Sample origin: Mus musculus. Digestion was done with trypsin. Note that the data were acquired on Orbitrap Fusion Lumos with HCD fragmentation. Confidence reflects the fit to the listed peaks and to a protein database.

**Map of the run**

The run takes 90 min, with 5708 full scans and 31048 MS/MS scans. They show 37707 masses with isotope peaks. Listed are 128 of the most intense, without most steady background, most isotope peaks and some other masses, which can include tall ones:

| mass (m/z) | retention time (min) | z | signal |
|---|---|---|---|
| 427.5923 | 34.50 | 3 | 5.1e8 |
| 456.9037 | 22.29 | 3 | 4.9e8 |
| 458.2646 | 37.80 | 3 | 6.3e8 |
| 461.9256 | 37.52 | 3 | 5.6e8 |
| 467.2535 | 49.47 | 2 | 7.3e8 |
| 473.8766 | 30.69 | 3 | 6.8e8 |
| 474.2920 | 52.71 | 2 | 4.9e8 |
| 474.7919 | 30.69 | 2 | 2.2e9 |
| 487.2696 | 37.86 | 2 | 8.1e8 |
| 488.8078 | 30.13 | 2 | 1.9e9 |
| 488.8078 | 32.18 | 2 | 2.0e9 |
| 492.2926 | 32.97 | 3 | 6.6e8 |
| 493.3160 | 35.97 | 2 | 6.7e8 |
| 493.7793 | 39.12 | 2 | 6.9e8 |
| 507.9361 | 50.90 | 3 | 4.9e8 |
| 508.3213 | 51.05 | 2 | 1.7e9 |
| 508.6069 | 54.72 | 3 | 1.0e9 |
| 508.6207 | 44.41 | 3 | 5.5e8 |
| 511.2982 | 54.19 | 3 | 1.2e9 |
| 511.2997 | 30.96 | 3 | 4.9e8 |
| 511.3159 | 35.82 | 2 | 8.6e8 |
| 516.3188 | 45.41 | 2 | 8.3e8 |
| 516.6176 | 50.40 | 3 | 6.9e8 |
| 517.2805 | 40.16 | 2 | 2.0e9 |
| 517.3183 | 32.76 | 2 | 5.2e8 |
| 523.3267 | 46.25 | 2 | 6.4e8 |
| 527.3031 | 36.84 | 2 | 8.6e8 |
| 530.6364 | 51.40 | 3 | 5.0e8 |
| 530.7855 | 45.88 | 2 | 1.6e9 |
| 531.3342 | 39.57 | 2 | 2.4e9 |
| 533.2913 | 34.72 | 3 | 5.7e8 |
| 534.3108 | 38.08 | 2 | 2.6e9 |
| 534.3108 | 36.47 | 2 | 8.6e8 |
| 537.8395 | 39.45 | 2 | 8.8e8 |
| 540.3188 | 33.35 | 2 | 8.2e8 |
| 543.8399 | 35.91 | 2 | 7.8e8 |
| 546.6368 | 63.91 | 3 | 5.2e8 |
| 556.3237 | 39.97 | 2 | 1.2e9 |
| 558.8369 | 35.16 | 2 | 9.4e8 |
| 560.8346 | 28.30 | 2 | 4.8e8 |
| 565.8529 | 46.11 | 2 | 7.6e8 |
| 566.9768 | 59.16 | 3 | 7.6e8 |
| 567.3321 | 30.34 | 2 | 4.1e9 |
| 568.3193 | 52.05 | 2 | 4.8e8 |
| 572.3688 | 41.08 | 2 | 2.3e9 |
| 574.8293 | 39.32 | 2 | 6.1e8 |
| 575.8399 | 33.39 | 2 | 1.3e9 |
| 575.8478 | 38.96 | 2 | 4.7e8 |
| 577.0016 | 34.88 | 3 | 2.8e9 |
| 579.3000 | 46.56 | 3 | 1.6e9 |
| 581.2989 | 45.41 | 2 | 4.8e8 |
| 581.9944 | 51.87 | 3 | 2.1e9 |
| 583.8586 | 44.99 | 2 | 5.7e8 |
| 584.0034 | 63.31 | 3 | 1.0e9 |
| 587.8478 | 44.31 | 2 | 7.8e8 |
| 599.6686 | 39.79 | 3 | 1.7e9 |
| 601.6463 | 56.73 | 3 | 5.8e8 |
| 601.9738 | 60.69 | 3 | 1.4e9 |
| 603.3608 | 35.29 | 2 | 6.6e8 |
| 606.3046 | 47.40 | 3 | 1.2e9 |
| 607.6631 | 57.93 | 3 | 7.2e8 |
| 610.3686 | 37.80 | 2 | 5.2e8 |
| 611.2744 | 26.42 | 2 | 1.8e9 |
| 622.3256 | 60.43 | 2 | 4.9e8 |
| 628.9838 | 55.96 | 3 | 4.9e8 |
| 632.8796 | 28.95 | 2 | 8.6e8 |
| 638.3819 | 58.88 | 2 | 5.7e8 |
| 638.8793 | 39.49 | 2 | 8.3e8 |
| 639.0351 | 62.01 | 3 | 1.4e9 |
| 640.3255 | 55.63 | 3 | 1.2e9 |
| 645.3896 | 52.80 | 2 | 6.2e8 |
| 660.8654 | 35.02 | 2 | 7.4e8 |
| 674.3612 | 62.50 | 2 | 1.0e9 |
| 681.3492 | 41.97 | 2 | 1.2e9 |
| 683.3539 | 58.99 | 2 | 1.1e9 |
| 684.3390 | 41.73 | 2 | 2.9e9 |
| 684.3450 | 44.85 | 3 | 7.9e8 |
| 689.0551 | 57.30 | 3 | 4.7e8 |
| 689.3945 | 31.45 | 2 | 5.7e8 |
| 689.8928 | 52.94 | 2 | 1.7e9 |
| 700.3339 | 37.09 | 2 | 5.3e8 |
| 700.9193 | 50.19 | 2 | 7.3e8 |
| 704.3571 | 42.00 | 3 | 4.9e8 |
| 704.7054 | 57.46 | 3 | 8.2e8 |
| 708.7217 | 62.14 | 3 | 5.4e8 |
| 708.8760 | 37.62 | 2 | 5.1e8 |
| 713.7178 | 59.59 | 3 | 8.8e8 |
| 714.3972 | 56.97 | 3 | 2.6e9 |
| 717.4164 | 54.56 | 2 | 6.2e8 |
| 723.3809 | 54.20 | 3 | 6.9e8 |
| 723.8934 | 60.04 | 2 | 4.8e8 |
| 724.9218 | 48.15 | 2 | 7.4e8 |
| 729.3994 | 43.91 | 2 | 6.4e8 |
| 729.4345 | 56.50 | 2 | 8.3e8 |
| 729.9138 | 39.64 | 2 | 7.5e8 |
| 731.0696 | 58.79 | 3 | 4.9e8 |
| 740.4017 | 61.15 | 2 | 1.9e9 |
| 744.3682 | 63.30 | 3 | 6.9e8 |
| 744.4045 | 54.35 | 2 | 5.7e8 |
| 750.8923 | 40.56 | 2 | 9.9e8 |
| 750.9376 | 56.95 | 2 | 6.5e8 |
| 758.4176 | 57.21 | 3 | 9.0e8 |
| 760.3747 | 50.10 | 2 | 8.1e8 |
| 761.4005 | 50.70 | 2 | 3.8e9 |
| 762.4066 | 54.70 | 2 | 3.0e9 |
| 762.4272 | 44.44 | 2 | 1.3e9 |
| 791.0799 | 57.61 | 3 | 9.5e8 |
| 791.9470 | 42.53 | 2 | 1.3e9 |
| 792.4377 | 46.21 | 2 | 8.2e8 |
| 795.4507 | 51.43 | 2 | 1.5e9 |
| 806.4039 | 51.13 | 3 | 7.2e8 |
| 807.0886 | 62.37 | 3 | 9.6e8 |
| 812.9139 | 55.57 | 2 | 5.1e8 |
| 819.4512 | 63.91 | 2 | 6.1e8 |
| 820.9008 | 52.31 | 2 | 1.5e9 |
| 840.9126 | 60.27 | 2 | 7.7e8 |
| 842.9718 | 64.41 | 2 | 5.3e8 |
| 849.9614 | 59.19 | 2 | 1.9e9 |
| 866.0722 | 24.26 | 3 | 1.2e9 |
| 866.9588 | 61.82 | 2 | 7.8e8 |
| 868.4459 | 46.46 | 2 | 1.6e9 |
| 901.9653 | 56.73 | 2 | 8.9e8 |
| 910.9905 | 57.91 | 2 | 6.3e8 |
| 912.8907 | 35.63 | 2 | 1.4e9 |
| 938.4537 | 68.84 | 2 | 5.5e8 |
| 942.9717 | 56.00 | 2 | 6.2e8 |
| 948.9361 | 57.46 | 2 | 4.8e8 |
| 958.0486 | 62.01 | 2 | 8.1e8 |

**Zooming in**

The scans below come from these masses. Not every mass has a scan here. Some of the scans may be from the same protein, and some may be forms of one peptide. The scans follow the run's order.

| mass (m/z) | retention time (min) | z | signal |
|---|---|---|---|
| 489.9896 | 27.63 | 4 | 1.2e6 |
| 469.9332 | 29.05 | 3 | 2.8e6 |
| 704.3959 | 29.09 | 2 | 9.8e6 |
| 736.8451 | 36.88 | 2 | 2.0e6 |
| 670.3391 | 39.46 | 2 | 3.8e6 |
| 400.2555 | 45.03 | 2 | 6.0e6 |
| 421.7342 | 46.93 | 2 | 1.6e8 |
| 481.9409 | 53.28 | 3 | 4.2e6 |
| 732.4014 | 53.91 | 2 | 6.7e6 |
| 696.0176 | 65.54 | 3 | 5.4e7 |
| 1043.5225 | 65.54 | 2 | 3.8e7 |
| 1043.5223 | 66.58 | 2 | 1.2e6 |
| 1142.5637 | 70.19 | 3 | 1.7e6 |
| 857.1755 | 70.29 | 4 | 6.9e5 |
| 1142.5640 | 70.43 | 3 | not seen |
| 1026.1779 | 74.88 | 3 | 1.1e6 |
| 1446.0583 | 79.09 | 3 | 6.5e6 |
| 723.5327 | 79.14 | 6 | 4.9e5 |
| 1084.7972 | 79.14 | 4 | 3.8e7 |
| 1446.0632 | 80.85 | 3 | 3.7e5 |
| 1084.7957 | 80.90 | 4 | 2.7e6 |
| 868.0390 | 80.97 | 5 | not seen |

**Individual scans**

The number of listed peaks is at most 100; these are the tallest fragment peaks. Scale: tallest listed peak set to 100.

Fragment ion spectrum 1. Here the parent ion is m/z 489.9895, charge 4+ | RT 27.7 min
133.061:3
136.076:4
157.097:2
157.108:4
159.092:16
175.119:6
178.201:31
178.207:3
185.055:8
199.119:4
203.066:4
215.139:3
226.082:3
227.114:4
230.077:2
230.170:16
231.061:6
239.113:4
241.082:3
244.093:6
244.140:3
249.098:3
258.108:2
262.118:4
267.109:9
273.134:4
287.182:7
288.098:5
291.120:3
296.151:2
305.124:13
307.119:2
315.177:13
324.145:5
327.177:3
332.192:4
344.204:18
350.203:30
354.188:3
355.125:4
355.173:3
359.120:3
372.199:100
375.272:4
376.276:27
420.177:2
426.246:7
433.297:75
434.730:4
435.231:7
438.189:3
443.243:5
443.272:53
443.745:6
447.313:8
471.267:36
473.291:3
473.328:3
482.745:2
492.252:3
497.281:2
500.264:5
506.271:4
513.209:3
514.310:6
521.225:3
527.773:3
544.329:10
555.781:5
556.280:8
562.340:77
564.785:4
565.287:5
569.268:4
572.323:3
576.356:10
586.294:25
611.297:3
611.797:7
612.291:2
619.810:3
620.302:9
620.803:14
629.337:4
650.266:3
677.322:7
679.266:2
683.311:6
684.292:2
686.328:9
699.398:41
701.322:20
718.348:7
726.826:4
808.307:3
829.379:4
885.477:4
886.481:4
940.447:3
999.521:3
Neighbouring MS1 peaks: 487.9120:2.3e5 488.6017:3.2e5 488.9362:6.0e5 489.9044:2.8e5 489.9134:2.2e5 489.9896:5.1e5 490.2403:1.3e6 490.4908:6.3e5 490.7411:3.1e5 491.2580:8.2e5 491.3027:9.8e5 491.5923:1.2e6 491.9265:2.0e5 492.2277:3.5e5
Fragment matches: internal-GV 157.097 | imm(W) 159.092 | internal-DD-CO 203.066 | b2-NH3 227.114 | tag ion 230.170 | internal-DD 231.061 | internal-HE-CO 239.113 | internal-DQ 244.093 | b2 244.140 | internal-HE-H2O 249.098 | internal-QE 258.108 | internal-HE 267.109 | a3 287.182 | internal-WH-CO 296.151 | b3 315.177 | internal-WH 324.145 | a4 344.204 | y4++ 350.203 | b4-H2O 354.188 | b4-NH3 355.173 | internal-DDQ 359.120 | b4 372.199 | y1 376.276 | y2 433.297 | y5-NH3++ 434.730 | internal-NWH 438.189 | y5++ 443.243 | a5 443.272 | b5 471.267 | y6++ 500.264 | y3-H2O 544.329 | y7-H2O++ 555.781 | y3 562.340 | y7++ 564.785 | y7++ iso1 565.287 | b6-NH3 569.268 | b6 586.294 | y8-H2O++ 619.810 | y8-NH3++ 620.302 | y9-H2O++ 677.322 | b7-H2O 683.311 | b7-NH3 684.292 | y9++ 686.328 | y4 699.398 | b7 701.322 | b8 829.379 | y5 885.477 | y5 iso1 886.481 | y6 999.521
Plausible peptides:
#1 RSAGVDDQENWHEGK[TMT6plex]: 99%
Source protein: Cytosol aminopeptidase (Lap3, Q9CPY7)

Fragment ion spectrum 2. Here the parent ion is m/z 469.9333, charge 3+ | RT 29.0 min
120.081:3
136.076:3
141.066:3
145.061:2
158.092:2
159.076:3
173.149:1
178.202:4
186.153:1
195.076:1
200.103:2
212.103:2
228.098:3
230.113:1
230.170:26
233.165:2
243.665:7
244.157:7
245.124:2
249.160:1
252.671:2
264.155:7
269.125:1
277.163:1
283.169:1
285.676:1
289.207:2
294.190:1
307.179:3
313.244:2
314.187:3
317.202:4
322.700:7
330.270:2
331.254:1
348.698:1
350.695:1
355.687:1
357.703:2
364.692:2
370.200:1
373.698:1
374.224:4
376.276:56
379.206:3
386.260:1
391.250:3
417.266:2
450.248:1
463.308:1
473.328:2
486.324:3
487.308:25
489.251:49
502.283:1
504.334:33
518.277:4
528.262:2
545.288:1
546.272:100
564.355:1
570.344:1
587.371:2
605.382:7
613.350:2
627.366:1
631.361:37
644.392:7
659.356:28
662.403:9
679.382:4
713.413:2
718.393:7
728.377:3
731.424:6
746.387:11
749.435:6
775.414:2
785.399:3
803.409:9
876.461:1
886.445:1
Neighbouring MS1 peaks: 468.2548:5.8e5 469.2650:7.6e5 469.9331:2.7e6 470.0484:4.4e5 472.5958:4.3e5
Fragment matches: internal-GT-H2O 141.066 | internal-SG 145.061 | internal-GT 159.076 | internal-TQ-H2O 212.103 | internal-TQ 230.113 | tag ion 230.170 | y2-NH3++ 244.157 | y2++ 252.671 | a1 289.207 | y3-H2O++ 294.190 | b1 317.202 | y4-H2O++ 322.700 | b2 374.224 | y1 376.276 | y2-H2O 486.324 | y2-NH3 487.308 | b3 489.251 | y2 504.334 | a4 518.277 | b4-H2O 528.262 | b4 546.272 | y3-H2O 587.371 | y3 605.382 | a5 631.361 | y4-H2O 644.392 | b5 659.356 | y4 662.403 | a6 718.393 | b6-H2O 728.377 | y5-H2O 731.424 | b6 746.387 | y5 749.435 | a7 775.414 | b7-H2O 785.399 | b7 803.409 | b8-H2O 886.445
Plausible peptides:
#1 [TMT6plex]-SGDGLSGTQK[TMT6plex]: 99%
Source protein: APOBEC1 complementation factor (A1cf, Q5YD48)

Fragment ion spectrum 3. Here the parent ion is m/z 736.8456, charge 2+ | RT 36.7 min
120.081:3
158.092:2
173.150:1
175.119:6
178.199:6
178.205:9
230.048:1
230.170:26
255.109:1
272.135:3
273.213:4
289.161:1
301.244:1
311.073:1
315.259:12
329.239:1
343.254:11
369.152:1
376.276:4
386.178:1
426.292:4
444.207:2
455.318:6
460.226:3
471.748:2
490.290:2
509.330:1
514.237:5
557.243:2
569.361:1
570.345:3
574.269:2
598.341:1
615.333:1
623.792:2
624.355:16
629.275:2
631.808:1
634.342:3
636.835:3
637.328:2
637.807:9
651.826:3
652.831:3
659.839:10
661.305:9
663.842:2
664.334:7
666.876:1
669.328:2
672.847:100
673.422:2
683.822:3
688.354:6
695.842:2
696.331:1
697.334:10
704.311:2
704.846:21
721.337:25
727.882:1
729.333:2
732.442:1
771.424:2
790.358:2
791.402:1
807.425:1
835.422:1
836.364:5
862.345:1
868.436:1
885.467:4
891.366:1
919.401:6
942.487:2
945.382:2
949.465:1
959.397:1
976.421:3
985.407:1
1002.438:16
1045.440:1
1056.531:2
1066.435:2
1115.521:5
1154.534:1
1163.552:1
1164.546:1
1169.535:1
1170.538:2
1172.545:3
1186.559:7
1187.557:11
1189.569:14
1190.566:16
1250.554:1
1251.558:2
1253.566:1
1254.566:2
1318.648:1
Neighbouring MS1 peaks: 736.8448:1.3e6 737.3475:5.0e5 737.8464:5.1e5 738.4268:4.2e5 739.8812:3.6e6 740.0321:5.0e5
Fragment matches: imm(F) 120.081 | y1-NH3 158.092 | y1 175.119 | tag ion 230.170 | y2-NH3 272.135 | y2 289.161 | a1 315.259 | b1 343.254 | y3-NH3 386.178 | b2-CH4SO 426.292 | y4 460.226 | b2 490.290 | y5-NH3 557.243 | y5 574.269 | b3 637.328 | b4-CH4SO 688.354 | y6-NH3 704.311 | prec-CH4SO++ 704.846 | y6 721.337 | b5-CH4SO 835.422 | y7 836.364 | y8-CH4SO 919.401 | b6-CH4SO 949.465 | y9-CH4SO 1066.435
Plausible peptides:
#1 [TMT6plex]-LM[Oxidation]M[Oxidation]DFNGNNR: 99%
Source protein: APOBEC1 complementation factor (A1cf, Q5YD48)

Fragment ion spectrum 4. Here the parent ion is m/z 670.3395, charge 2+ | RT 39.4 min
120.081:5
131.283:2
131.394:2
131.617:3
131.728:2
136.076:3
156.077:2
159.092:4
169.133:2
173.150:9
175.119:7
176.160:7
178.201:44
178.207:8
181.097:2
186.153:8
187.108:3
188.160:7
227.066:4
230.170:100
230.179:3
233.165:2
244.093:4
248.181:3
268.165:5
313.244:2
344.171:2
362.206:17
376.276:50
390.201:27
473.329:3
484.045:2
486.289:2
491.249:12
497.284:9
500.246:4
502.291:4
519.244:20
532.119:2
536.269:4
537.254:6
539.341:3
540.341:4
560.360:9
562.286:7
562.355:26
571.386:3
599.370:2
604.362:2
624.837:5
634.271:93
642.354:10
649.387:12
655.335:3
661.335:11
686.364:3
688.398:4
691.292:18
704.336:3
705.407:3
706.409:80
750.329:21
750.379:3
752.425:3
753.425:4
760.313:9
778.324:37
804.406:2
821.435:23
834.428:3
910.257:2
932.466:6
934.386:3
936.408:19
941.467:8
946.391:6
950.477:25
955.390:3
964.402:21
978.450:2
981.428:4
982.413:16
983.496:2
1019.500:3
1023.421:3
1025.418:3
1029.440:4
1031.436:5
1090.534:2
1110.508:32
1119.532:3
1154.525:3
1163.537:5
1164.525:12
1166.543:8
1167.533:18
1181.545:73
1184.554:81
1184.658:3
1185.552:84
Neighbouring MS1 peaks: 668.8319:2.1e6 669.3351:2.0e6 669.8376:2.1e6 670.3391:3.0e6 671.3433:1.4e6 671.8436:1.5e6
Fragment matches: imm(W) 159.092 | tag ion 230.170 | a1 362.206 | y1 376.276 | b1 390.201 | a2 491.249 | b2 519.244 | y2 562.355 | b3 634.271 | y3 649.387 | prec-H2O++ 661.335 | y4-H2O 688.398 | b4 691.292 | y4 706.409 | a5 750.329 | b5-H2O 760.313 | b5 778.324 | y5-NH3 804.406 | y5 821.435 | y6-H2O 932.466 | a6 936.408 | b6-H2O 946.391 | y6 950.477 | b6 964.402
Plausible peptides:
#1 [TMT6plex]-C[Carbamidomethyl]EDGSWK[TMT6plex]: 99%
Source protein: Acyl-coenzyme A thioesterase THEM4 (Them4, Q3UUI3)

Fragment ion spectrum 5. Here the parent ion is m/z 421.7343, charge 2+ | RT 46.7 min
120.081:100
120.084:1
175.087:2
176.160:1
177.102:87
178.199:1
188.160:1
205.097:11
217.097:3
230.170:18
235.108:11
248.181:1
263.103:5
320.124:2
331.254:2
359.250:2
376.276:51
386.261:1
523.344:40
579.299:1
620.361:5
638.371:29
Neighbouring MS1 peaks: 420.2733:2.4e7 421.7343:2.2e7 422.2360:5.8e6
Fragment matches: no assignments
Plausible peptides: not identified

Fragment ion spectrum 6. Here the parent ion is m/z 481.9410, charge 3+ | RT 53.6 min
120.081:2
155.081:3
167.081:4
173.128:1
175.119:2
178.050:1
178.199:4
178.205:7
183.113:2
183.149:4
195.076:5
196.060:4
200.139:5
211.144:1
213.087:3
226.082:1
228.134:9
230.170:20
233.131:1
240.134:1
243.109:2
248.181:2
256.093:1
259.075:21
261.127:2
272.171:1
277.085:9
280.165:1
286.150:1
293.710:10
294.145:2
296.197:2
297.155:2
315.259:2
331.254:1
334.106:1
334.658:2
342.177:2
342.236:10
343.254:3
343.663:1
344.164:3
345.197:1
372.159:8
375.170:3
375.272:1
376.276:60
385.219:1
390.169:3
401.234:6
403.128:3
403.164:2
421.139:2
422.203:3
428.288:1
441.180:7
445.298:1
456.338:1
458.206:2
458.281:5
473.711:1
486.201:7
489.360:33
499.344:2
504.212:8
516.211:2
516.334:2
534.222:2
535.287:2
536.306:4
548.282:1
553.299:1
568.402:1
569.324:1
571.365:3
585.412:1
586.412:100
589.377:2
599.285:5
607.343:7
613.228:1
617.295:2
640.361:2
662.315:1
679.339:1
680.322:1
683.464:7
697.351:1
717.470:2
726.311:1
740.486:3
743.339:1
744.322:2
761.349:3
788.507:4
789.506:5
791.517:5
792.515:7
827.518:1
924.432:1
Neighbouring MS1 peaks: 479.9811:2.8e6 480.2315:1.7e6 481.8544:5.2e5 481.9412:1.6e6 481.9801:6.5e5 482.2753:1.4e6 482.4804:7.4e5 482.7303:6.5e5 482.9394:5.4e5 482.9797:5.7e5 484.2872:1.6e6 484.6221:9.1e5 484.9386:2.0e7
Fragment matches: internal-GP 155.081 | internal-PL-CO 183.149 | internal-LN-CO 200.139 | internal-PL 211.144 | b2-CH4SO 213.087 | internal-LN 228.134 | tag ion 230.170 | internal-M[Oxidation]L-CO 233.131 | b2-H2O 259.075 | internal-M[Oxidation]L 261.127 | b2 277.085 | y3++ 293.710 | y4++ 342.236 | b3-H2O 372.159 | internal-M[Oxidation]LN 375.170 | y1 376.276 | b3 390.169 | b4-H2O 486.201 | y2 489.360 | b4 504.212 | b5-CH4SO 553.299 | y3-H2O 568.402 | y3 586.412 | b5-H2O 599.285 | b5 617.295 | y4 683.464 | b7-CH4SO 697.351 | y5 740.486 | b7-H2O 743.339 | b7-NH3 744.322 | b7 761.349 | y6 827.518
Plausible peptides:
#1 EM[Oxidation]LNISGPPLK[TMT6plex]: 99%
Source protein: Cytosol aminopeptidase (Lap3, Q9CPY7)

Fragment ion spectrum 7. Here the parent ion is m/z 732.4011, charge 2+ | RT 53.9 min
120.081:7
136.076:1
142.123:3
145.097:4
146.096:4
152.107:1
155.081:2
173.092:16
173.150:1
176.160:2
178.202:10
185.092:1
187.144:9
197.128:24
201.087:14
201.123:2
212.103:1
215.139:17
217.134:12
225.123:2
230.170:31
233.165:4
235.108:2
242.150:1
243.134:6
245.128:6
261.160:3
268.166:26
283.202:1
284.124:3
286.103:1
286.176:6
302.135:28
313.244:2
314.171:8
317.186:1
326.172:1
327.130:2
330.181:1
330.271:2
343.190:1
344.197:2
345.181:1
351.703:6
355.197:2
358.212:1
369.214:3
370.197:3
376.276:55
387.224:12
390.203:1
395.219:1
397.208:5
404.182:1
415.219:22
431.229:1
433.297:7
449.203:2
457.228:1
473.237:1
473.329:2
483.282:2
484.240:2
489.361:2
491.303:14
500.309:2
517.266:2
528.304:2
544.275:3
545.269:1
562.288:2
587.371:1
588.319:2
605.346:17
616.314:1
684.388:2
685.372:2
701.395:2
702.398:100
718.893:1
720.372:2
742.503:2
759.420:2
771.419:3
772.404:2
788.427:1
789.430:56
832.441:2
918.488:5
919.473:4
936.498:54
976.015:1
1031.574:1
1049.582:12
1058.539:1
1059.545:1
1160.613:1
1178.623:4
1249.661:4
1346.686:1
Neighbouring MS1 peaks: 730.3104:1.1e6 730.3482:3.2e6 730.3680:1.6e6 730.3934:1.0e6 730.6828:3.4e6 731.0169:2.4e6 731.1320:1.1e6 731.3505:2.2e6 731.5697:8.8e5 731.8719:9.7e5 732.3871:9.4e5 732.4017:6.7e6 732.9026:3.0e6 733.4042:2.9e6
Fragment matches: imm(F) 120.081 | internal-TA-CO 145.097 | internal-TA-H2O 155.081 | internal-TA 173.092 | internal-SP 185.092 | a2 187.144 | b2-H2O 197.128 | internal-AE 201.087 | internal-PN 212.103 | b2 215.139 | internal-EI-H2O 225.123 | tag ion 230.170 | internal-IF-CO 233.165 | internal-FS 235.108 | internal-EI 243.134 | internal-IF 261.160 | b3-H2O 268.166 | internal-TAE-H2O 284.124 | b3 286.176 | internal-TAE 302.135 | internal-AEI 314.171 | internal-PND 327.130 | y1 376.276 | a4 387.224 | internal-EIF 390.203 | y5++ 395.219 | b4-H2O 397.208 | b4 415.219 | y2 491.303 | a5 500.309 | b5 528.304 | y3-NH3 588.319 | y3 605.346 | y4-H2O 684.388 | y4-NH3 685.372 | y4 702.398 | y5-H2O 771.419 | y5-NH3 772.404 | y5 789.430 | y6-H2O 918.488 | y6-NH3 919.473 | y6 936.498 | y7-H2O 1031.574 | y7 1049.582 | y8-H2O 1160.613 | y8 1178.623 | y9 1249.661
Plausible peptides:
#1 ITAEIFSPNDK[TMT6plex]: 99%
Source protein: Oxysterol-binding protein-related protein 9 (Osbpl9, A2A8Z1)

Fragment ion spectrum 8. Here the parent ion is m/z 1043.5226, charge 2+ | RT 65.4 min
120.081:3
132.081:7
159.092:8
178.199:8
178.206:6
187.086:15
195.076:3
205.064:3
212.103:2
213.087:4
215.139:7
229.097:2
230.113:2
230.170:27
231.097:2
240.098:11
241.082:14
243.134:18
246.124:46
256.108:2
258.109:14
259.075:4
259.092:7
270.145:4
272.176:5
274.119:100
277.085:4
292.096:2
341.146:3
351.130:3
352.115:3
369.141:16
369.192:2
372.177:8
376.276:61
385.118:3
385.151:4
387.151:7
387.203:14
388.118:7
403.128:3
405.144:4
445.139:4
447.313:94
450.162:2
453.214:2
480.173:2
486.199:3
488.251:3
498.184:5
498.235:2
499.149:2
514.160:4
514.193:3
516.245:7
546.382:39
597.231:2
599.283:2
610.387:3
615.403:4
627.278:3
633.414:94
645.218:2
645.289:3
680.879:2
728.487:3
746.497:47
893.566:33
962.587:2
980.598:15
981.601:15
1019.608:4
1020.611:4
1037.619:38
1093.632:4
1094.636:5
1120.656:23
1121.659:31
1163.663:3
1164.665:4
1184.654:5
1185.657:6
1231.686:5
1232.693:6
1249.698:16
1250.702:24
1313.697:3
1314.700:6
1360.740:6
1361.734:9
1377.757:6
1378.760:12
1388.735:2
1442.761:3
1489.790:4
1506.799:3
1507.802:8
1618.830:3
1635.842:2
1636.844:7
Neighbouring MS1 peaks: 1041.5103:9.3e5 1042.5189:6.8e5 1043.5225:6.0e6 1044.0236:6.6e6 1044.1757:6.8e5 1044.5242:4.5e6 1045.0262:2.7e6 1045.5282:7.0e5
Fragment matches: imm(F) 120.081 | imm(W) 159.092 | internal-M[Oxidation]G 205.064 | internal-IE-CO 215.139 | internal-EQ-CO 230.113 | tag ion 230.170 | internal-EE-CO 231.097 | internal-EQ-H2O 240.098 | internal-EE-H2O 241.082 | internal-IE 243.134 | a2 246.124 | b2-H2O 256.108 | internal-EQ 258.109 | internal-EM[Oxidation]-H2O 259.075 | internal-EE 259.092 | b2 274.119 | internal-EM[Oxidation] 277.085 | internal-M[Oxidation]GS 292.096 | internal-EEQ-H2O 369.141 | b3-H2O 369.192 | internal-IEE 372.177 | y1 376.276 | internal-EEQ 387.151 | b3 387.203 | internal-QEM[Oxidation] 405.144 | y2 447.313 | a4 488.251 | b4-H2O 498.235 | b4 516.245 | y3 546.382 | y4-H2O 615.403 | b5-H2O 627.278 | y4 633.414 | b5 645.289 | y5-H2O 728.487 | y5 746.497 | y6 893.566 | y7-H2O 962.587 | y7 980.598 | y7 iso1 981.601 | y8-H2O 1019.608 | y8-H2O iso1 1020.611 | y8 1037.619 | y9-CH4SO 1120.656 | y9-CH4SO iso1 1121.659 | y9 1184.654 | y9 iso1 1185.657 | y10-CH4SO 1249.698 | y10-CH4SO iso1 1250.702 | y10 1313.697 | y11-CH4SO 1377.757 | y12-CH4SO 1506.799 | y13-CH4SO 1635.842
Plausible peptides:
#1 SWIEEQEM[Oxidation]GSFLSVAK[TMT6plex]: 99%
Source protein: Cytosol aminopeptidase (Lap3, Q9CPY7)

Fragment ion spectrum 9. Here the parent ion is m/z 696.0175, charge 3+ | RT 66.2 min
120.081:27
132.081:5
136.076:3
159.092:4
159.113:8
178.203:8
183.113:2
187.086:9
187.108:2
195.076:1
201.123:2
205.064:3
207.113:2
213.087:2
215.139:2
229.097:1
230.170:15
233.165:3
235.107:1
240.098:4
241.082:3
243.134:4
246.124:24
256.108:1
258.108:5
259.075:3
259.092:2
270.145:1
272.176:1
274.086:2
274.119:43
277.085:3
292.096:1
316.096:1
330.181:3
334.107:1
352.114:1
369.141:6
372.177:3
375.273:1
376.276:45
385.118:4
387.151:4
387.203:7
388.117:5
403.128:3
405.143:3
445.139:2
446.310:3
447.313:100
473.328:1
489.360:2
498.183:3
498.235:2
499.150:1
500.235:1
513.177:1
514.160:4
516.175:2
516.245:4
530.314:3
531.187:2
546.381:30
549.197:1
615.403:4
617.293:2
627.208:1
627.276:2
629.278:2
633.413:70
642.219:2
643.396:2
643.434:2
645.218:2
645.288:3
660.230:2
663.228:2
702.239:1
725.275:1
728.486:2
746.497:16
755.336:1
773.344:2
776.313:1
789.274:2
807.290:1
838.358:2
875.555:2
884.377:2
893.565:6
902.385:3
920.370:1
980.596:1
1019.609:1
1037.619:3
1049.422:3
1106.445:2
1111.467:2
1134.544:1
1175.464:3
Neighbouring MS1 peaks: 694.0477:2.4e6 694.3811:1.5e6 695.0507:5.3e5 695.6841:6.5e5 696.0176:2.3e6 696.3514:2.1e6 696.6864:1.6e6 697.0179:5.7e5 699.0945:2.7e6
The same neutral mass as scan 8, at another charge. Recurring here: that scan's y1, y2, y3, y4, y5, y6, y7 and y8.
Fragment matches: imm(F) 120.081 | imm(W) 159.092 | internal-SV-CO 159.113 | internal-LS-H2O 183.113 | internal-SV 187.108 | internal-LS 201.123 | internal-M[Oxidation]G 205.064 | internal-SF-CO 207.113 | internal-IE-CO 215.139 | tag ion 230.170 | internal-SF 235.107 | internal-EQ-H2O 240.098 | internal-EE-H2O 241.082 | internal-IE 243.134 | a2 246.124 | b2-H2O 256.108 | internal-EQ 258.108 | internal-EM[Oxidation]-H2O 259.075 | internal-EE 259.092 | internal-M[Oxidation]GS-H2O 274.086 | b2 274.119 | internal-EM[Oxidation] 277.085 | internal-M[Oxidation]GS 292.096 | internal-EM[Oxidation]G-H2O 316.096 | internal-EM[Oxidation]G 334.107 | internal-EEQ-H2O 369.141 | internal-IEE 372.177 | y1 376.276 | internal-EEQ 387.151 | b3 387.203 | internal-QEM[Oxidation] 405.143 | y2 447.313 | b4-H2O 498.235 | internal-IEEQ 500.235 | b4 516.245 | y3 546.381 | y4-H2O 615.403 | a5 617.293 | b5-H2O 627.276 | y4 633.413 | b5 645.288 | y5-H2O 728.486 | y5 746.497 | b6-H2O 755.336 | b6 773.344 | y6-H2O 875.555 | b7-H2O 884.377 | y6 893.565 | b7 902.385 | y7 980.596 | y8-H2O 1019.609 | y8 1037.619 | b8 1049.422 | b9 1106.445 | b10-H2O 1175.464
Plausible peptides:
#1 SWIEEQEM[Oxidation]GSFLSVAK[TMT6plex]: 99%
Source protein: Cytosol aminopeptidase (Lap3, Q9CPY7)

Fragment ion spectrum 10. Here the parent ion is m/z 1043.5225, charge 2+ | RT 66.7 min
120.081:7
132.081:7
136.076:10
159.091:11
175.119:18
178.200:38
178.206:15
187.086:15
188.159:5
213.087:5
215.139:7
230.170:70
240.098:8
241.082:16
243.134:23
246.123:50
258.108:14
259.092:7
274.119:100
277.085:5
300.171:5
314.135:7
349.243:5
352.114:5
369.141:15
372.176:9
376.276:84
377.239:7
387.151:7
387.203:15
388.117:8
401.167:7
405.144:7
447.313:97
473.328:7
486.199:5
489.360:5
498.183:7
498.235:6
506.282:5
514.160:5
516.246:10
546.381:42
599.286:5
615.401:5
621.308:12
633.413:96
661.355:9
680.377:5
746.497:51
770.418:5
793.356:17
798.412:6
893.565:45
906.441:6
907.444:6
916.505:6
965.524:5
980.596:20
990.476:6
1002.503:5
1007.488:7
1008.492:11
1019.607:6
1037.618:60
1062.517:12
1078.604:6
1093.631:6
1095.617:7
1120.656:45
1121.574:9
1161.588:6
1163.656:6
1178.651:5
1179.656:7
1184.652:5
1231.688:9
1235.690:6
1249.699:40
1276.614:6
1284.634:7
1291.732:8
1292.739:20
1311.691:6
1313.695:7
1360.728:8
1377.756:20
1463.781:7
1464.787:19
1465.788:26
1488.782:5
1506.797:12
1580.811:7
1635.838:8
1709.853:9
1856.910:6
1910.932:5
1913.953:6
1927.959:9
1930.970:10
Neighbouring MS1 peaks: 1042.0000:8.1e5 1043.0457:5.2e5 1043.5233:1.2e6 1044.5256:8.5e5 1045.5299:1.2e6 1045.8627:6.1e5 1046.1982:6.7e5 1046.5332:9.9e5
Same precursor as scan 8. Recurring here: scan 8's y3, y4, y5, y6, y7, y8, y9 and y10.
Fragment matches: imm(F) 120.081 | imm(W) 159.091 | internal-IE-CO 215.139 | tag ion 230.170 | internal-EQ-H2O 240.098 | internal-EE-H2O 241.082 | internal-IE 243.134 | a2 246.123 | internal-EQ 258.108 | internal-EE 259.092 | b2 274.119 | internal-EM[Oxidation] 277.085 | internal-WI 300.171 | internal-EEQ-H2O 369.141 | internal-IEE 372.176 | y1 376.276 | internal-EEQ 387.151 | b3 387.203 | internal-QEM[Oxidation] 405.144 | y2 447.313 | b4-H2O 498.235 | b4 516.246 | y3 546.381 | y4-H2O 615.401 | y4 633.413 | y5 746.497 | y6 893.565 | y7 980.596 | y8-H2O 1019.607 | y8 1037.618 | y9-CH4SO 1120.656 | y9 1184.652 | y10-CH4SO 1249.699 | y10 1313.695 | y11-CH4SO 1377.756 | y12-CH4SO 1506.797 | y13-CH4SO 1635.838
Plausible peptides:
#1 SWIEEQEM[Oxidation]GSFLSVAK[TMT6plex]: 99%
Source protein: Cytosol aminopeptidase (Lap3, Q9CPY7)

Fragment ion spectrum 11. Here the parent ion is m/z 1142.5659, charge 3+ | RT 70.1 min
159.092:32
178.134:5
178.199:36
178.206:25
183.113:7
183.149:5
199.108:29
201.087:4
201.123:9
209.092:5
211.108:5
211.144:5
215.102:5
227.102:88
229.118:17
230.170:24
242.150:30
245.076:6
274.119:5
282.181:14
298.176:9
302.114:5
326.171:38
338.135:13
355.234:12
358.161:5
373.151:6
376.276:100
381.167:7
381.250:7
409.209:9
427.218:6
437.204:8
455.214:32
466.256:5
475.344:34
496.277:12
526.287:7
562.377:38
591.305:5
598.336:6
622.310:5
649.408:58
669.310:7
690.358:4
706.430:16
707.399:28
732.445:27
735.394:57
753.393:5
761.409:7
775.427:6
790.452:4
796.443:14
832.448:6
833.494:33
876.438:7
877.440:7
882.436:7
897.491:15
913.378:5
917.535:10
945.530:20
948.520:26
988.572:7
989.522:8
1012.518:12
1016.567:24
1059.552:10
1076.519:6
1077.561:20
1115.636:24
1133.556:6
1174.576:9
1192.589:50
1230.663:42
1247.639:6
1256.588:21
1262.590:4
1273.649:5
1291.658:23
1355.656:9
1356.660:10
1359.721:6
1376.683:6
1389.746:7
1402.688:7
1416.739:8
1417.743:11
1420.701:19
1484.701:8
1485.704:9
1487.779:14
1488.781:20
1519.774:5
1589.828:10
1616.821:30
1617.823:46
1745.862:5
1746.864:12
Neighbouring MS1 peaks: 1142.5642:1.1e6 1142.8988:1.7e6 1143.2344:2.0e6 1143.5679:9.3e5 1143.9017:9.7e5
Fragment matches: imm(W) 159.092 | tag ion 230.170 | b2 242.150 | internal-PIA 282.181 | internal-PEV 326.171 | b3 355.234 | internal-EVE 358.161 | internal-DWA 373.151 | y1 376.276 | internal-WGH 381.167 | internal-PIAV 381.250 | internal-EPEV 455.214 | y2 475.344 | internal-PIAVD 496.277 | y3 562.377 | b5 598.336 | y4 649.408 | internal-PEVEVD 669.310 | a6 707.399 | y5-CH4SO 732.445 | b6 735.394 | y5 796.443 | b7 832.448 | y6-CH4SO 833.494 | y6 897.491 | a8 917.535 | b8 945.530 | y7-CH4SO 948.520 | a9 988.572 | y7 1012.518 | b9 1016.567 | y8-CH4SO 1077.561 | b10 1115.636 | y9-CH4SO 1192.589 | b11 1230.663 | y9 1256.588 | y10-CH4SO 1291.658 | y10 1355.656 | y10 iso1 1356.660 | b12 1416.739 | b12 iso1 1417.743 | y11-CH4SO 1420.701 | y11 1484.701 | y11 iso1 1485.704 | b13 1487.779 | b13 iso1 1488.781 | y12-CH4SO 1519.774 | b14 1616.821 | b14 iso1 1617.823 | y14-CH4SO 1745.862
Plausible peptides:
#1 IQLWGHPIAVDWAEPEVEVDEDTM[Oxidation]SSVK[TMT6plex]: 99%
Source protein: APOBEC1 complementation factor (A1cf, Q5YD48)

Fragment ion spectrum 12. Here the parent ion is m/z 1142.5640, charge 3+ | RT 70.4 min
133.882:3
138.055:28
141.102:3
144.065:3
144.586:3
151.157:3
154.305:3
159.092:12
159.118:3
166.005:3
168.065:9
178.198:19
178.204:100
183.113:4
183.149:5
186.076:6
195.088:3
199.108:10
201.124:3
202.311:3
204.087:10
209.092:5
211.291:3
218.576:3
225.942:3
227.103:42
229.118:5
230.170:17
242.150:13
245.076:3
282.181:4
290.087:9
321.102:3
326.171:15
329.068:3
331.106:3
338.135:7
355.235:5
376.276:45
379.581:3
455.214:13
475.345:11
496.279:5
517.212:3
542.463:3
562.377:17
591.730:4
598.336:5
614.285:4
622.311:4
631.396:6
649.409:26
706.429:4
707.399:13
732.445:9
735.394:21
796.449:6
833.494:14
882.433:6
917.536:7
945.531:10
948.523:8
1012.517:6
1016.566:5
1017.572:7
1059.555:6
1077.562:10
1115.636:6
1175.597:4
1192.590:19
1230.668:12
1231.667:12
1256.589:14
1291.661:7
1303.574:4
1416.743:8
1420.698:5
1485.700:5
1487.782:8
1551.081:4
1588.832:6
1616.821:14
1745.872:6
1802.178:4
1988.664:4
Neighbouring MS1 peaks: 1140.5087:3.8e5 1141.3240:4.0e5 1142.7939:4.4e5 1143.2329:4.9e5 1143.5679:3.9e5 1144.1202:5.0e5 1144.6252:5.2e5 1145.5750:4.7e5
The same precursor as scan 11 and at about the same time. The peaks in common include that scan's b14, y1, y2, y3, y4, y5, y7 and y9.
Fragment matches: imm(W) 159.092 | tag ion 230.170 | b2 242.150 | internal-PIA 282.181 | internal-PEV 326.171 | b3 355.235 | y1 376.276 | internal-EPEV 455.214 | y2 475.345 | internal-PIAVD 496.279 | y3 562.377 | b5 598.336 | y4-H2O 631.396 | y4 649.409 | a6 707.399 | y5-CH4SO 732.445 | b6 735.394 | y5 796.449 | y6-CH4SO 833.494 | a8 917.536 | b8 945.531 | y7-CH4SO 948.523 | y7 1012.517 | b9 1016.566 | y8-CH4SO 1077.562 | b10 1115.636 | y9-CH4SO 1192.590 | b11 1230.668 | b11 iso1 1231.667 | y9 1256.589 | y10-CH4SO 1291.661 | b12 1416.743 | y11-CH4SO 1420.698 | b13 1487.782 | a14 1588.832 | b14 1616.821 | y14-CH4SO 1745.872
Plausible peptides:
#1 IQLWGHPIAVDWAEPEVEVDEDTM[Oxidation]SSVK[TMT6plex]: 99%
Source protein: APOBEC1 complementation factor (A1cf, Q5YD48)

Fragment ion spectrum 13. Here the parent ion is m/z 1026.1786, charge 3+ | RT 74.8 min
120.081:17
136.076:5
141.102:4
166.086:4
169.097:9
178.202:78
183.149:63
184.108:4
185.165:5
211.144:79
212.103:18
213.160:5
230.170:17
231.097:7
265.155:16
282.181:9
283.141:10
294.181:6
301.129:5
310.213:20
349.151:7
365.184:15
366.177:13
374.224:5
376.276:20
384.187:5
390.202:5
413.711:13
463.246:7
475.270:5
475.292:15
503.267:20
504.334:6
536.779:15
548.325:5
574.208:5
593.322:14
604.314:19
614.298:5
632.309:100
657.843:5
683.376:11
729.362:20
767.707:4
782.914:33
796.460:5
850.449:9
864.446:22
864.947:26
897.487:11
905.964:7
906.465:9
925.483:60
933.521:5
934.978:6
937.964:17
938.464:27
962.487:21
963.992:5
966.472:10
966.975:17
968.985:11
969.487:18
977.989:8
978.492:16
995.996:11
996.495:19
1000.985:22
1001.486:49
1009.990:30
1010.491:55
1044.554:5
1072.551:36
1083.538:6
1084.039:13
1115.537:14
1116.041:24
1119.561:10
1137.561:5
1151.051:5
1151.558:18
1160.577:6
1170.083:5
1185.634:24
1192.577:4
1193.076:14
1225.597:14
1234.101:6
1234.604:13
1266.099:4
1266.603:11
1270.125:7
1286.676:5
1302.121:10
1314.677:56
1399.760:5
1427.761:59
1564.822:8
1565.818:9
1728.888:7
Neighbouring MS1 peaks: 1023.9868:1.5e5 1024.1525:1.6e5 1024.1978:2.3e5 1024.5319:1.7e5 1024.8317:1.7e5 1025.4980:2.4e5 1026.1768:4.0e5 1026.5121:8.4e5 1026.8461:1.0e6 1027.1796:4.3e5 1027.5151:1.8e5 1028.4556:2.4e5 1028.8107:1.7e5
Fragment matches: imm(F) 120.081 | imm(Y) 136.076 | y1 166.086 | tag ion 230.170 | y2 265.155 | internal-APL 282.181 | internal-PNA 283.141 | internal-PPV 294.181 | internal-PLV 310.213 | b2 374.224 | internal-PNAT 384.187 | internal-FLE 390.202 | a3 475.270 | y4 475.292 | b3 503.267 | a4 604.314 | b4-H2O 614.298 | b4 632.309 | internal-PPVFLE 683.376 | b5 729.362 | b12++ 782.914 | b13++ 864.446 | b13++ iso1 864.947 | a7 897.487 | b7 925.483 | b14++ 937.964 | b14++ iso1 938.464 | b15++ 966.472 | b15++ iso1 966.975 | b16-H2O++ 1000.985 | b16-H2O++ iso1 1001.486 | b16++ 1009.990 | b16++ iso1 1010.491 | a8 1044.554 | b8 1072.551 | b18++ 1115.537 | b18++ iso1 1116.041 | b19++ 1151.051 | b9 1185.634 | b20-H2O++ 1192.577 | b20-NH3++ 1193.076 | b21++ 1266.099 | b21++ iso1 1266.603 | a10 1286.676 | b10 1314.677 | a11 1399.760 | b11 1427.761 | b12 1564.822 | b12 iso1 1565.818
Plausible peptides:
#1 [TMT6plex]-GSEEPPVFLEIHYM[Oxidation]GSPNATEAPLVF: 99%
Source protein: Cytosol aminopeptidase (Lap3, Q9CPY7)

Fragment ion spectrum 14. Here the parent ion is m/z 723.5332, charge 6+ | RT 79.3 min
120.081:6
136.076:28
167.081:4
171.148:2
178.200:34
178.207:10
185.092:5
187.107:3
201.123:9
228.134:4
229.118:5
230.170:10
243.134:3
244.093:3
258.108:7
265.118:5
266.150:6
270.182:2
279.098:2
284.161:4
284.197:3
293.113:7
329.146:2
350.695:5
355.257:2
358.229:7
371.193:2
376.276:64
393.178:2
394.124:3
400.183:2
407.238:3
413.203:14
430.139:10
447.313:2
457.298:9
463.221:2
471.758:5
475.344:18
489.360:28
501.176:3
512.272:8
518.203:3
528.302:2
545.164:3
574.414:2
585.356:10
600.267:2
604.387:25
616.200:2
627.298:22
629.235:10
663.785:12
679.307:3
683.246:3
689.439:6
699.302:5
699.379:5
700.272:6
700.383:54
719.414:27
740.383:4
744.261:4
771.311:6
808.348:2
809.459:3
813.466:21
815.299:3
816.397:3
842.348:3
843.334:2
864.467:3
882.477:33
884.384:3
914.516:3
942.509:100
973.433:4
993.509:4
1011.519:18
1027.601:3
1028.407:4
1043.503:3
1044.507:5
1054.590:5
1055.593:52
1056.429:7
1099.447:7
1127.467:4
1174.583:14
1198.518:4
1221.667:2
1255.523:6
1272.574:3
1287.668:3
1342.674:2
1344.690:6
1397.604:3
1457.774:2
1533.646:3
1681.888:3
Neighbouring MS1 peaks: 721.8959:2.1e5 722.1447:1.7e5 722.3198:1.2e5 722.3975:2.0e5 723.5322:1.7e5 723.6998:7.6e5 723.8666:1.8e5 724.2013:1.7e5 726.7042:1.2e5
Fragment matches: imm(Y) 136.076 | internal-PS-H2O 167.081 | internal-PS 185.092 | internal-SV 187.107 | internal-DL-CO 201.123 | internal-VQ 228.134 | internal-DL 229.118 | tag ion 230.170 | internal-LE 243.134 | internal-QD 244.093 | internal-AEG 258.108 | internal-YE-CO 265.118 | internal-PSV-H2O 266.150 | internal-VLG 270.182 | internal-YD 279.098 | internal-PSV 284.161 | internal-AVL 284.197 | internal-YE 293.113 | internal-AAEG 329.146 | b1 358.229 | y1 376.276 | internal-YDD 394.124 | internal-PSVE 413.203 | internal-DPC[Carbamidomethyl]G 430.139 | b2 457.298 | internal-GLYE 463.221 | y2 489.360 | internal-PC[Carbamidomethyl]GDA 501.176 | internal-PSVEV 512.272 | b3 585.356 | y3 604.387 | internal-PSVEVD 627.298 | internal-PC[Carbamidomethyl]GDAQ 629.235 | b4 700.383 | y4 719.414 | b5 813.466 | y5-H2O 864.467 | y5 882.477 | a6 914.516 | b6 942.509 | y6-H2O 993.509 | y6 1011.519 | a7 1027.601 | b7 1055.593 | y7 1174.583 | b9-H2O 1221.667 | y8 1287.668 | y9 1344.690 | y10 1457.774 | b13 1681.888
Plausible peptides:
#1 [TMT6plex]-QVQDLELPSVEVDPC[Carbamidomethyl]GDAQAAAEGAVLGLYEYDDLK[TMT6plex]: 99%
Source protein: Cytosol aminopeptidase (Lap3, Q9CPY7)

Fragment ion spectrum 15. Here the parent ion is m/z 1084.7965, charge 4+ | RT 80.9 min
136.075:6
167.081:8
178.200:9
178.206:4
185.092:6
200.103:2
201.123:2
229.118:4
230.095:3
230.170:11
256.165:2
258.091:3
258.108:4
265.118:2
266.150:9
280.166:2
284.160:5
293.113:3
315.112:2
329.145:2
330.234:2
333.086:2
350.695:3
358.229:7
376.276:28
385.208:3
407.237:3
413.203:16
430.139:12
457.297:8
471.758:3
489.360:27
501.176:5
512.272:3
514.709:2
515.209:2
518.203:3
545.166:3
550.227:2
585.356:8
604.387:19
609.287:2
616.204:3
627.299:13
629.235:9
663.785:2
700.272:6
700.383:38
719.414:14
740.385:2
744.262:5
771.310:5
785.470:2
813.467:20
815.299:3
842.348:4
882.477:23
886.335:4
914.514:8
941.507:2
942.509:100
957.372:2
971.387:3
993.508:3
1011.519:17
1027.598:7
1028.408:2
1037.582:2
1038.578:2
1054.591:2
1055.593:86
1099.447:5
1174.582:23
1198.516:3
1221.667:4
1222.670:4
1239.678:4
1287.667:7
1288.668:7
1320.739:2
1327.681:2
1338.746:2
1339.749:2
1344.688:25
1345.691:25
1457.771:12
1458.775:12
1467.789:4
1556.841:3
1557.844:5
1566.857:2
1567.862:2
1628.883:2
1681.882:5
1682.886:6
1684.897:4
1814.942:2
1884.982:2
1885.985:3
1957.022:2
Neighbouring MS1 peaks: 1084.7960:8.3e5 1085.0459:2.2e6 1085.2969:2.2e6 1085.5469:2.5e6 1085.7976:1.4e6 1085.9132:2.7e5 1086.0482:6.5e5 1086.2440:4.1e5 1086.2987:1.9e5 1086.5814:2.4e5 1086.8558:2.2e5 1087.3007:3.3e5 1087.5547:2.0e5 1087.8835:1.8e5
The same neutral mass as scan 14, in a different charge state, but 2 min later. Recurring here: scan 14's y3, y4, y5, y6, y7, y8, y9 and y10.
Fragment matches: imm(Y) 136.075 | internal-PS-H2O 167.081 | internal-PS 185.092 | internal-AQ 200.103 | internal-DL-CO 201.123 | internal-DL 229.118 | internal-PC[Carbamidomethyl]-CO 230.095 | tag ion 230.170 | internal-PC[Carbamidomethyl] 258.091 | internal-AEG 258.108 | internal-YE-CO 265.118 | internal-PSV-H2O 266.150 | internal-PSV 284.160 | internal-YE 293.113 | internal-PC[Carbamidomethyl]G 315.112 | internal-AAEG 329.145 | a1 330.234 | internal-C[Carbamidomethyl]GD 333.086 | b1 358.229 | y1 376.276 | internal-PSVE 413.203 | internal-DPC[Carbamidomethyl]G 430.139 | b2 457.297 | y2 489.360 | internal-PC[Carbamidomethyl]GDA 501.176 | internal-PSVEV 512.272 | b3 585.356 | y3 604.387 | internal-PSVEVD 627.299 | internal-PC[Carbamidomethyl]GDAQ 629.235 | b4 700.383 | y4 719.414 | a5 785.470 | b5 813.467 | y5 882.477 | a6 914.514 | b6 942.509 | y6-H2O 993.508 | y6 1011.519 | a7 1027.598 | b7-H2O 1037.582 | b7-H2O iso1 1038.578 | b7 1055.593 | y7 1174.582 | b9-H2O 1221.667 | b9-H2O iso1 1222.670 | b9 1239.678 | y8 1287.667 | y8 iso1 1288.668 | b10-H2O 1320.739 | b10 1338.746 | b10 iso1 1339.749 | y9 1344.688 | y9 iso1 1345.691 | y10 1457.771 | y10 iso1 1458.775 | b11 1467.789 | y11 1556.841 | y11 iso1 1557.844 | b12 1566.857 | b12 iso1 1567.862 | b13 1681.882 | b13 iso1 1682.886 | y13 1684.897 | y15 1884.982 | y15 iso1 1885.985
Plausible peptides:
#1 [TMT6plex]-QVQDLELPSVEVDPC[Carbamidomethyl]GDAQAAAEGAVLGLYEYDDLK[TMT6plex]: 99%
Source protein: Cytosol aminopeptidase (Lap3, Q9CPY7)

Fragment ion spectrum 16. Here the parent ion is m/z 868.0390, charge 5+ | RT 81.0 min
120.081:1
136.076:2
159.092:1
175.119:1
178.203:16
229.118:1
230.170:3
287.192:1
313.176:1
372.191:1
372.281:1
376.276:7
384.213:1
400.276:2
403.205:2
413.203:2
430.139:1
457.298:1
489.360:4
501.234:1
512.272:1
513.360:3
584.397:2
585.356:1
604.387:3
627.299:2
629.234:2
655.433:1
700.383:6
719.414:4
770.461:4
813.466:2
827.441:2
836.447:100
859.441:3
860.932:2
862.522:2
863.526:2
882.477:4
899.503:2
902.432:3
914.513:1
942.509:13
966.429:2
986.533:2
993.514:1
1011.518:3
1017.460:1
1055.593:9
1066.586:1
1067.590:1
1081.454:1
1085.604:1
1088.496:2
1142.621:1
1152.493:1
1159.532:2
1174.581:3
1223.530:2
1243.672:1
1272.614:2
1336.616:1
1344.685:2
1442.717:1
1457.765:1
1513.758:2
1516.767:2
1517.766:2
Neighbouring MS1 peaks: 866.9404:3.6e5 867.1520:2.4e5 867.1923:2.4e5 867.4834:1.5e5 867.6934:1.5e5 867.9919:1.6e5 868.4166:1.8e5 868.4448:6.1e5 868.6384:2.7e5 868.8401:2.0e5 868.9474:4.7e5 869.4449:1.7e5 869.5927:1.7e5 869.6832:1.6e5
Same neutral mass as scan 15, in a different charge state and at about the same time. Shared peaks include that scan's y2, y3, y4, y5, y6, y7, y9 and y10.
Fragment matches: imm(Y) 136.076 | tag ion 230.170 | y1 376.276 | internal-PSVE 413.203 | internal-DPC[Carbamidomethyl]G 430.139 | b2 457.298 | y2 489.360 | internal-PSVEV 512.272 | b3 585.356 | y3 604.387 | internal-PSVEVD 627.299 | internal-PC[Carbamidomethyl]GDAQ 629.234 | b4 700.383 | y4 719.414 | b5 813.466 | y5 882.477 | a6 914.513 | b6 942.509 | y6-H2O 993.514 | y6 1011.518 | b7 1055.593 | y7 1174.581 | y9 1344.685 | y10 1457.765
Plausible peptides:
#1 [TMT6plex]-QVQDLELPSVEVDPC[Carbamidomethyl]GDAQAAAEGAVLGLYEYDDLK[TMT6plex]: 90%
Source protein: Cytosol aminopeptidase (Lap3, Q9CPY7)
Another precursor seems to contribute: [TMT6plex]-GILAADESVGTM[Oxidation]GNR, 2+, precursor 868.45. Ions: y1 175.119 | b2 400.276 | b3 513.360 | b4 584.397 | b5 655.433 | b6 770.461 | b7 899.503 | y9 966.429 | b8 986.533 | y10 1081.454 | b9 1085.604 | b10 1142.621 | y11 1152.493 | y12 1223.530 | b11 1243.672 | y13 1336.616

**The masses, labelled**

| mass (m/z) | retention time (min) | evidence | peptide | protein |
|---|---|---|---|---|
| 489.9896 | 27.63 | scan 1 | RSAGVDDQENWHEGK[TMT6plex] | Lap3 |
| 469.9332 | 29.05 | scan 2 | [TMT6plex]-SGDGLSGTQK[TMT6plex] | A1cf |
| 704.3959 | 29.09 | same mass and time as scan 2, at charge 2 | [TMT6plex]-SGDGLSGTQK[TMT6plex] | A1cf |
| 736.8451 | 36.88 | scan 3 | [TMT6plex]-LM[Oxidation]M[Oxidation]DFNGNNR | A1cf |
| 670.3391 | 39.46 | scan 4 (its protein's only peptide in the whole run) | [TMT6plex]-C[Carbamidomethyl]EDGSWK[TMT6plex] | Them4 (rests on one peptide) |
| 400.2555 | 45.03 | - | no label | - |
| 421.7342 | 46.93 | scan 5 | no label | - |
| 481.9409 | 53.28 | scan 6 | EM[Oxidation]LNISGPPLK[TMT6plex] | Lap3 |
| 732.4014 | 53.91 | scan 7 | ITAEIFSPNDK[TMT6plex] | Osbpl9 |
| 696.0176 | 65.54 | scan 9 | SWIEEQEM[Oxidation]GSFLSVAK[TMT6plex] | Lap3 |
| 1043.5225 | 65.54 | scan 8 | SWIEEQEM[Oxidation]GSFLSVAK[TMT6plex] | Lap3 |
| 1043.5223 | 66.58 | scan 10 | SWIEEQEM[Oxidation]GSFLSVAK[TMT6plex] | Lap3 |
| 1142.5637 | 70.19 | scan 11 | IQLWGHPIAVDWAEPEVEVDEDTM[Oxidation]SSVK[TMT6plex] | A1cf |
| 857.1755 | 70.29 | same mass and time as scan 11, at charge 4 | IQLWGHPIAVDWAEPEVEVDEDTM[Oxidation]SSVK[TMT6plex] | A1cf |
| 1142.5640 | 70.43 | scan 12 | IQLWGHPIAVDWAEPEVEVDEDTM[Oxidation]SSVK[TMT6plex] | A1cf |
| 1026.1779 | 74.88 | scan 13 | [TMT6plex]-GSEEPPVFLEIHYM[Oxidation]GSPNATEAPLVF | Lap3 |
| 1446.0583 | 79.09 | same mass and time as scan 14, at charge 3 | [TMT6plex]-QVQDLELPSVEVDPC[Carbamidomethyl]GDAQAAAEGAVLGLYEYDDLK[TMT6plex] | Lap3 |
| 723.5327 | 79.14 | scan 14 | [TMT6plex]-QVQDLELPSVEVDPC[Carbamidomethyl]GDAQAAAEGAVLGLYEYDDLK[TMT6plex] | Lap3 |
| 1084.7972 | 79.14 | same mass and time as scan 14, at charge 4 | [TMT6plex]-QVQDLELPSVEVDPC[Carbamidomethyl]GDAQAAAEGAVLGLYEYDDLK[TMT6plex] | Lap3 |
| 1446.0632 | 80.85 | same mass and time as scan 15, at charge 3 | [TMT6plex]-QVQDLELPSVEVDPC[Carbamidomethyl]GDAQAAAEGAVLGLYEYDDLK[TMT6plex] | Lap3 |
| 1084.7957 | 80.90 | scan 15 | [TMT6plex]-QVQDLELPSVEVDPC[Carbamidomethyl]GDAQAAAEGAVLGLYEYDDLK[TMT6plex] | Lap3 |
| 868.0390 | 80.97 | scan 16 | [TMT6plex]-QVQDLELPSVEVDPC[Carbamidomethyl]GDAQAAAEGAVLGLYEYDDLK[TMT6plex] | Lap3 |

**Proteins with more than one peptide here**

- Scans 1, 6, 8, 9, 10, 13, 14, 15 and 16: 5 peptides of Cytosol aminopeptidase (Lap3, Q9CPY7). These scans cover residues 69-79, 104-118, 131-166 and 238-279 of its 519 residues.
- Scans 2, 3, 11 and 12: 3 peptides of APOBEC1 complementation factor (A1cf, Q5YD48). These scans cover residues 7-16, 87-96 and 204-231 of its 595 residues.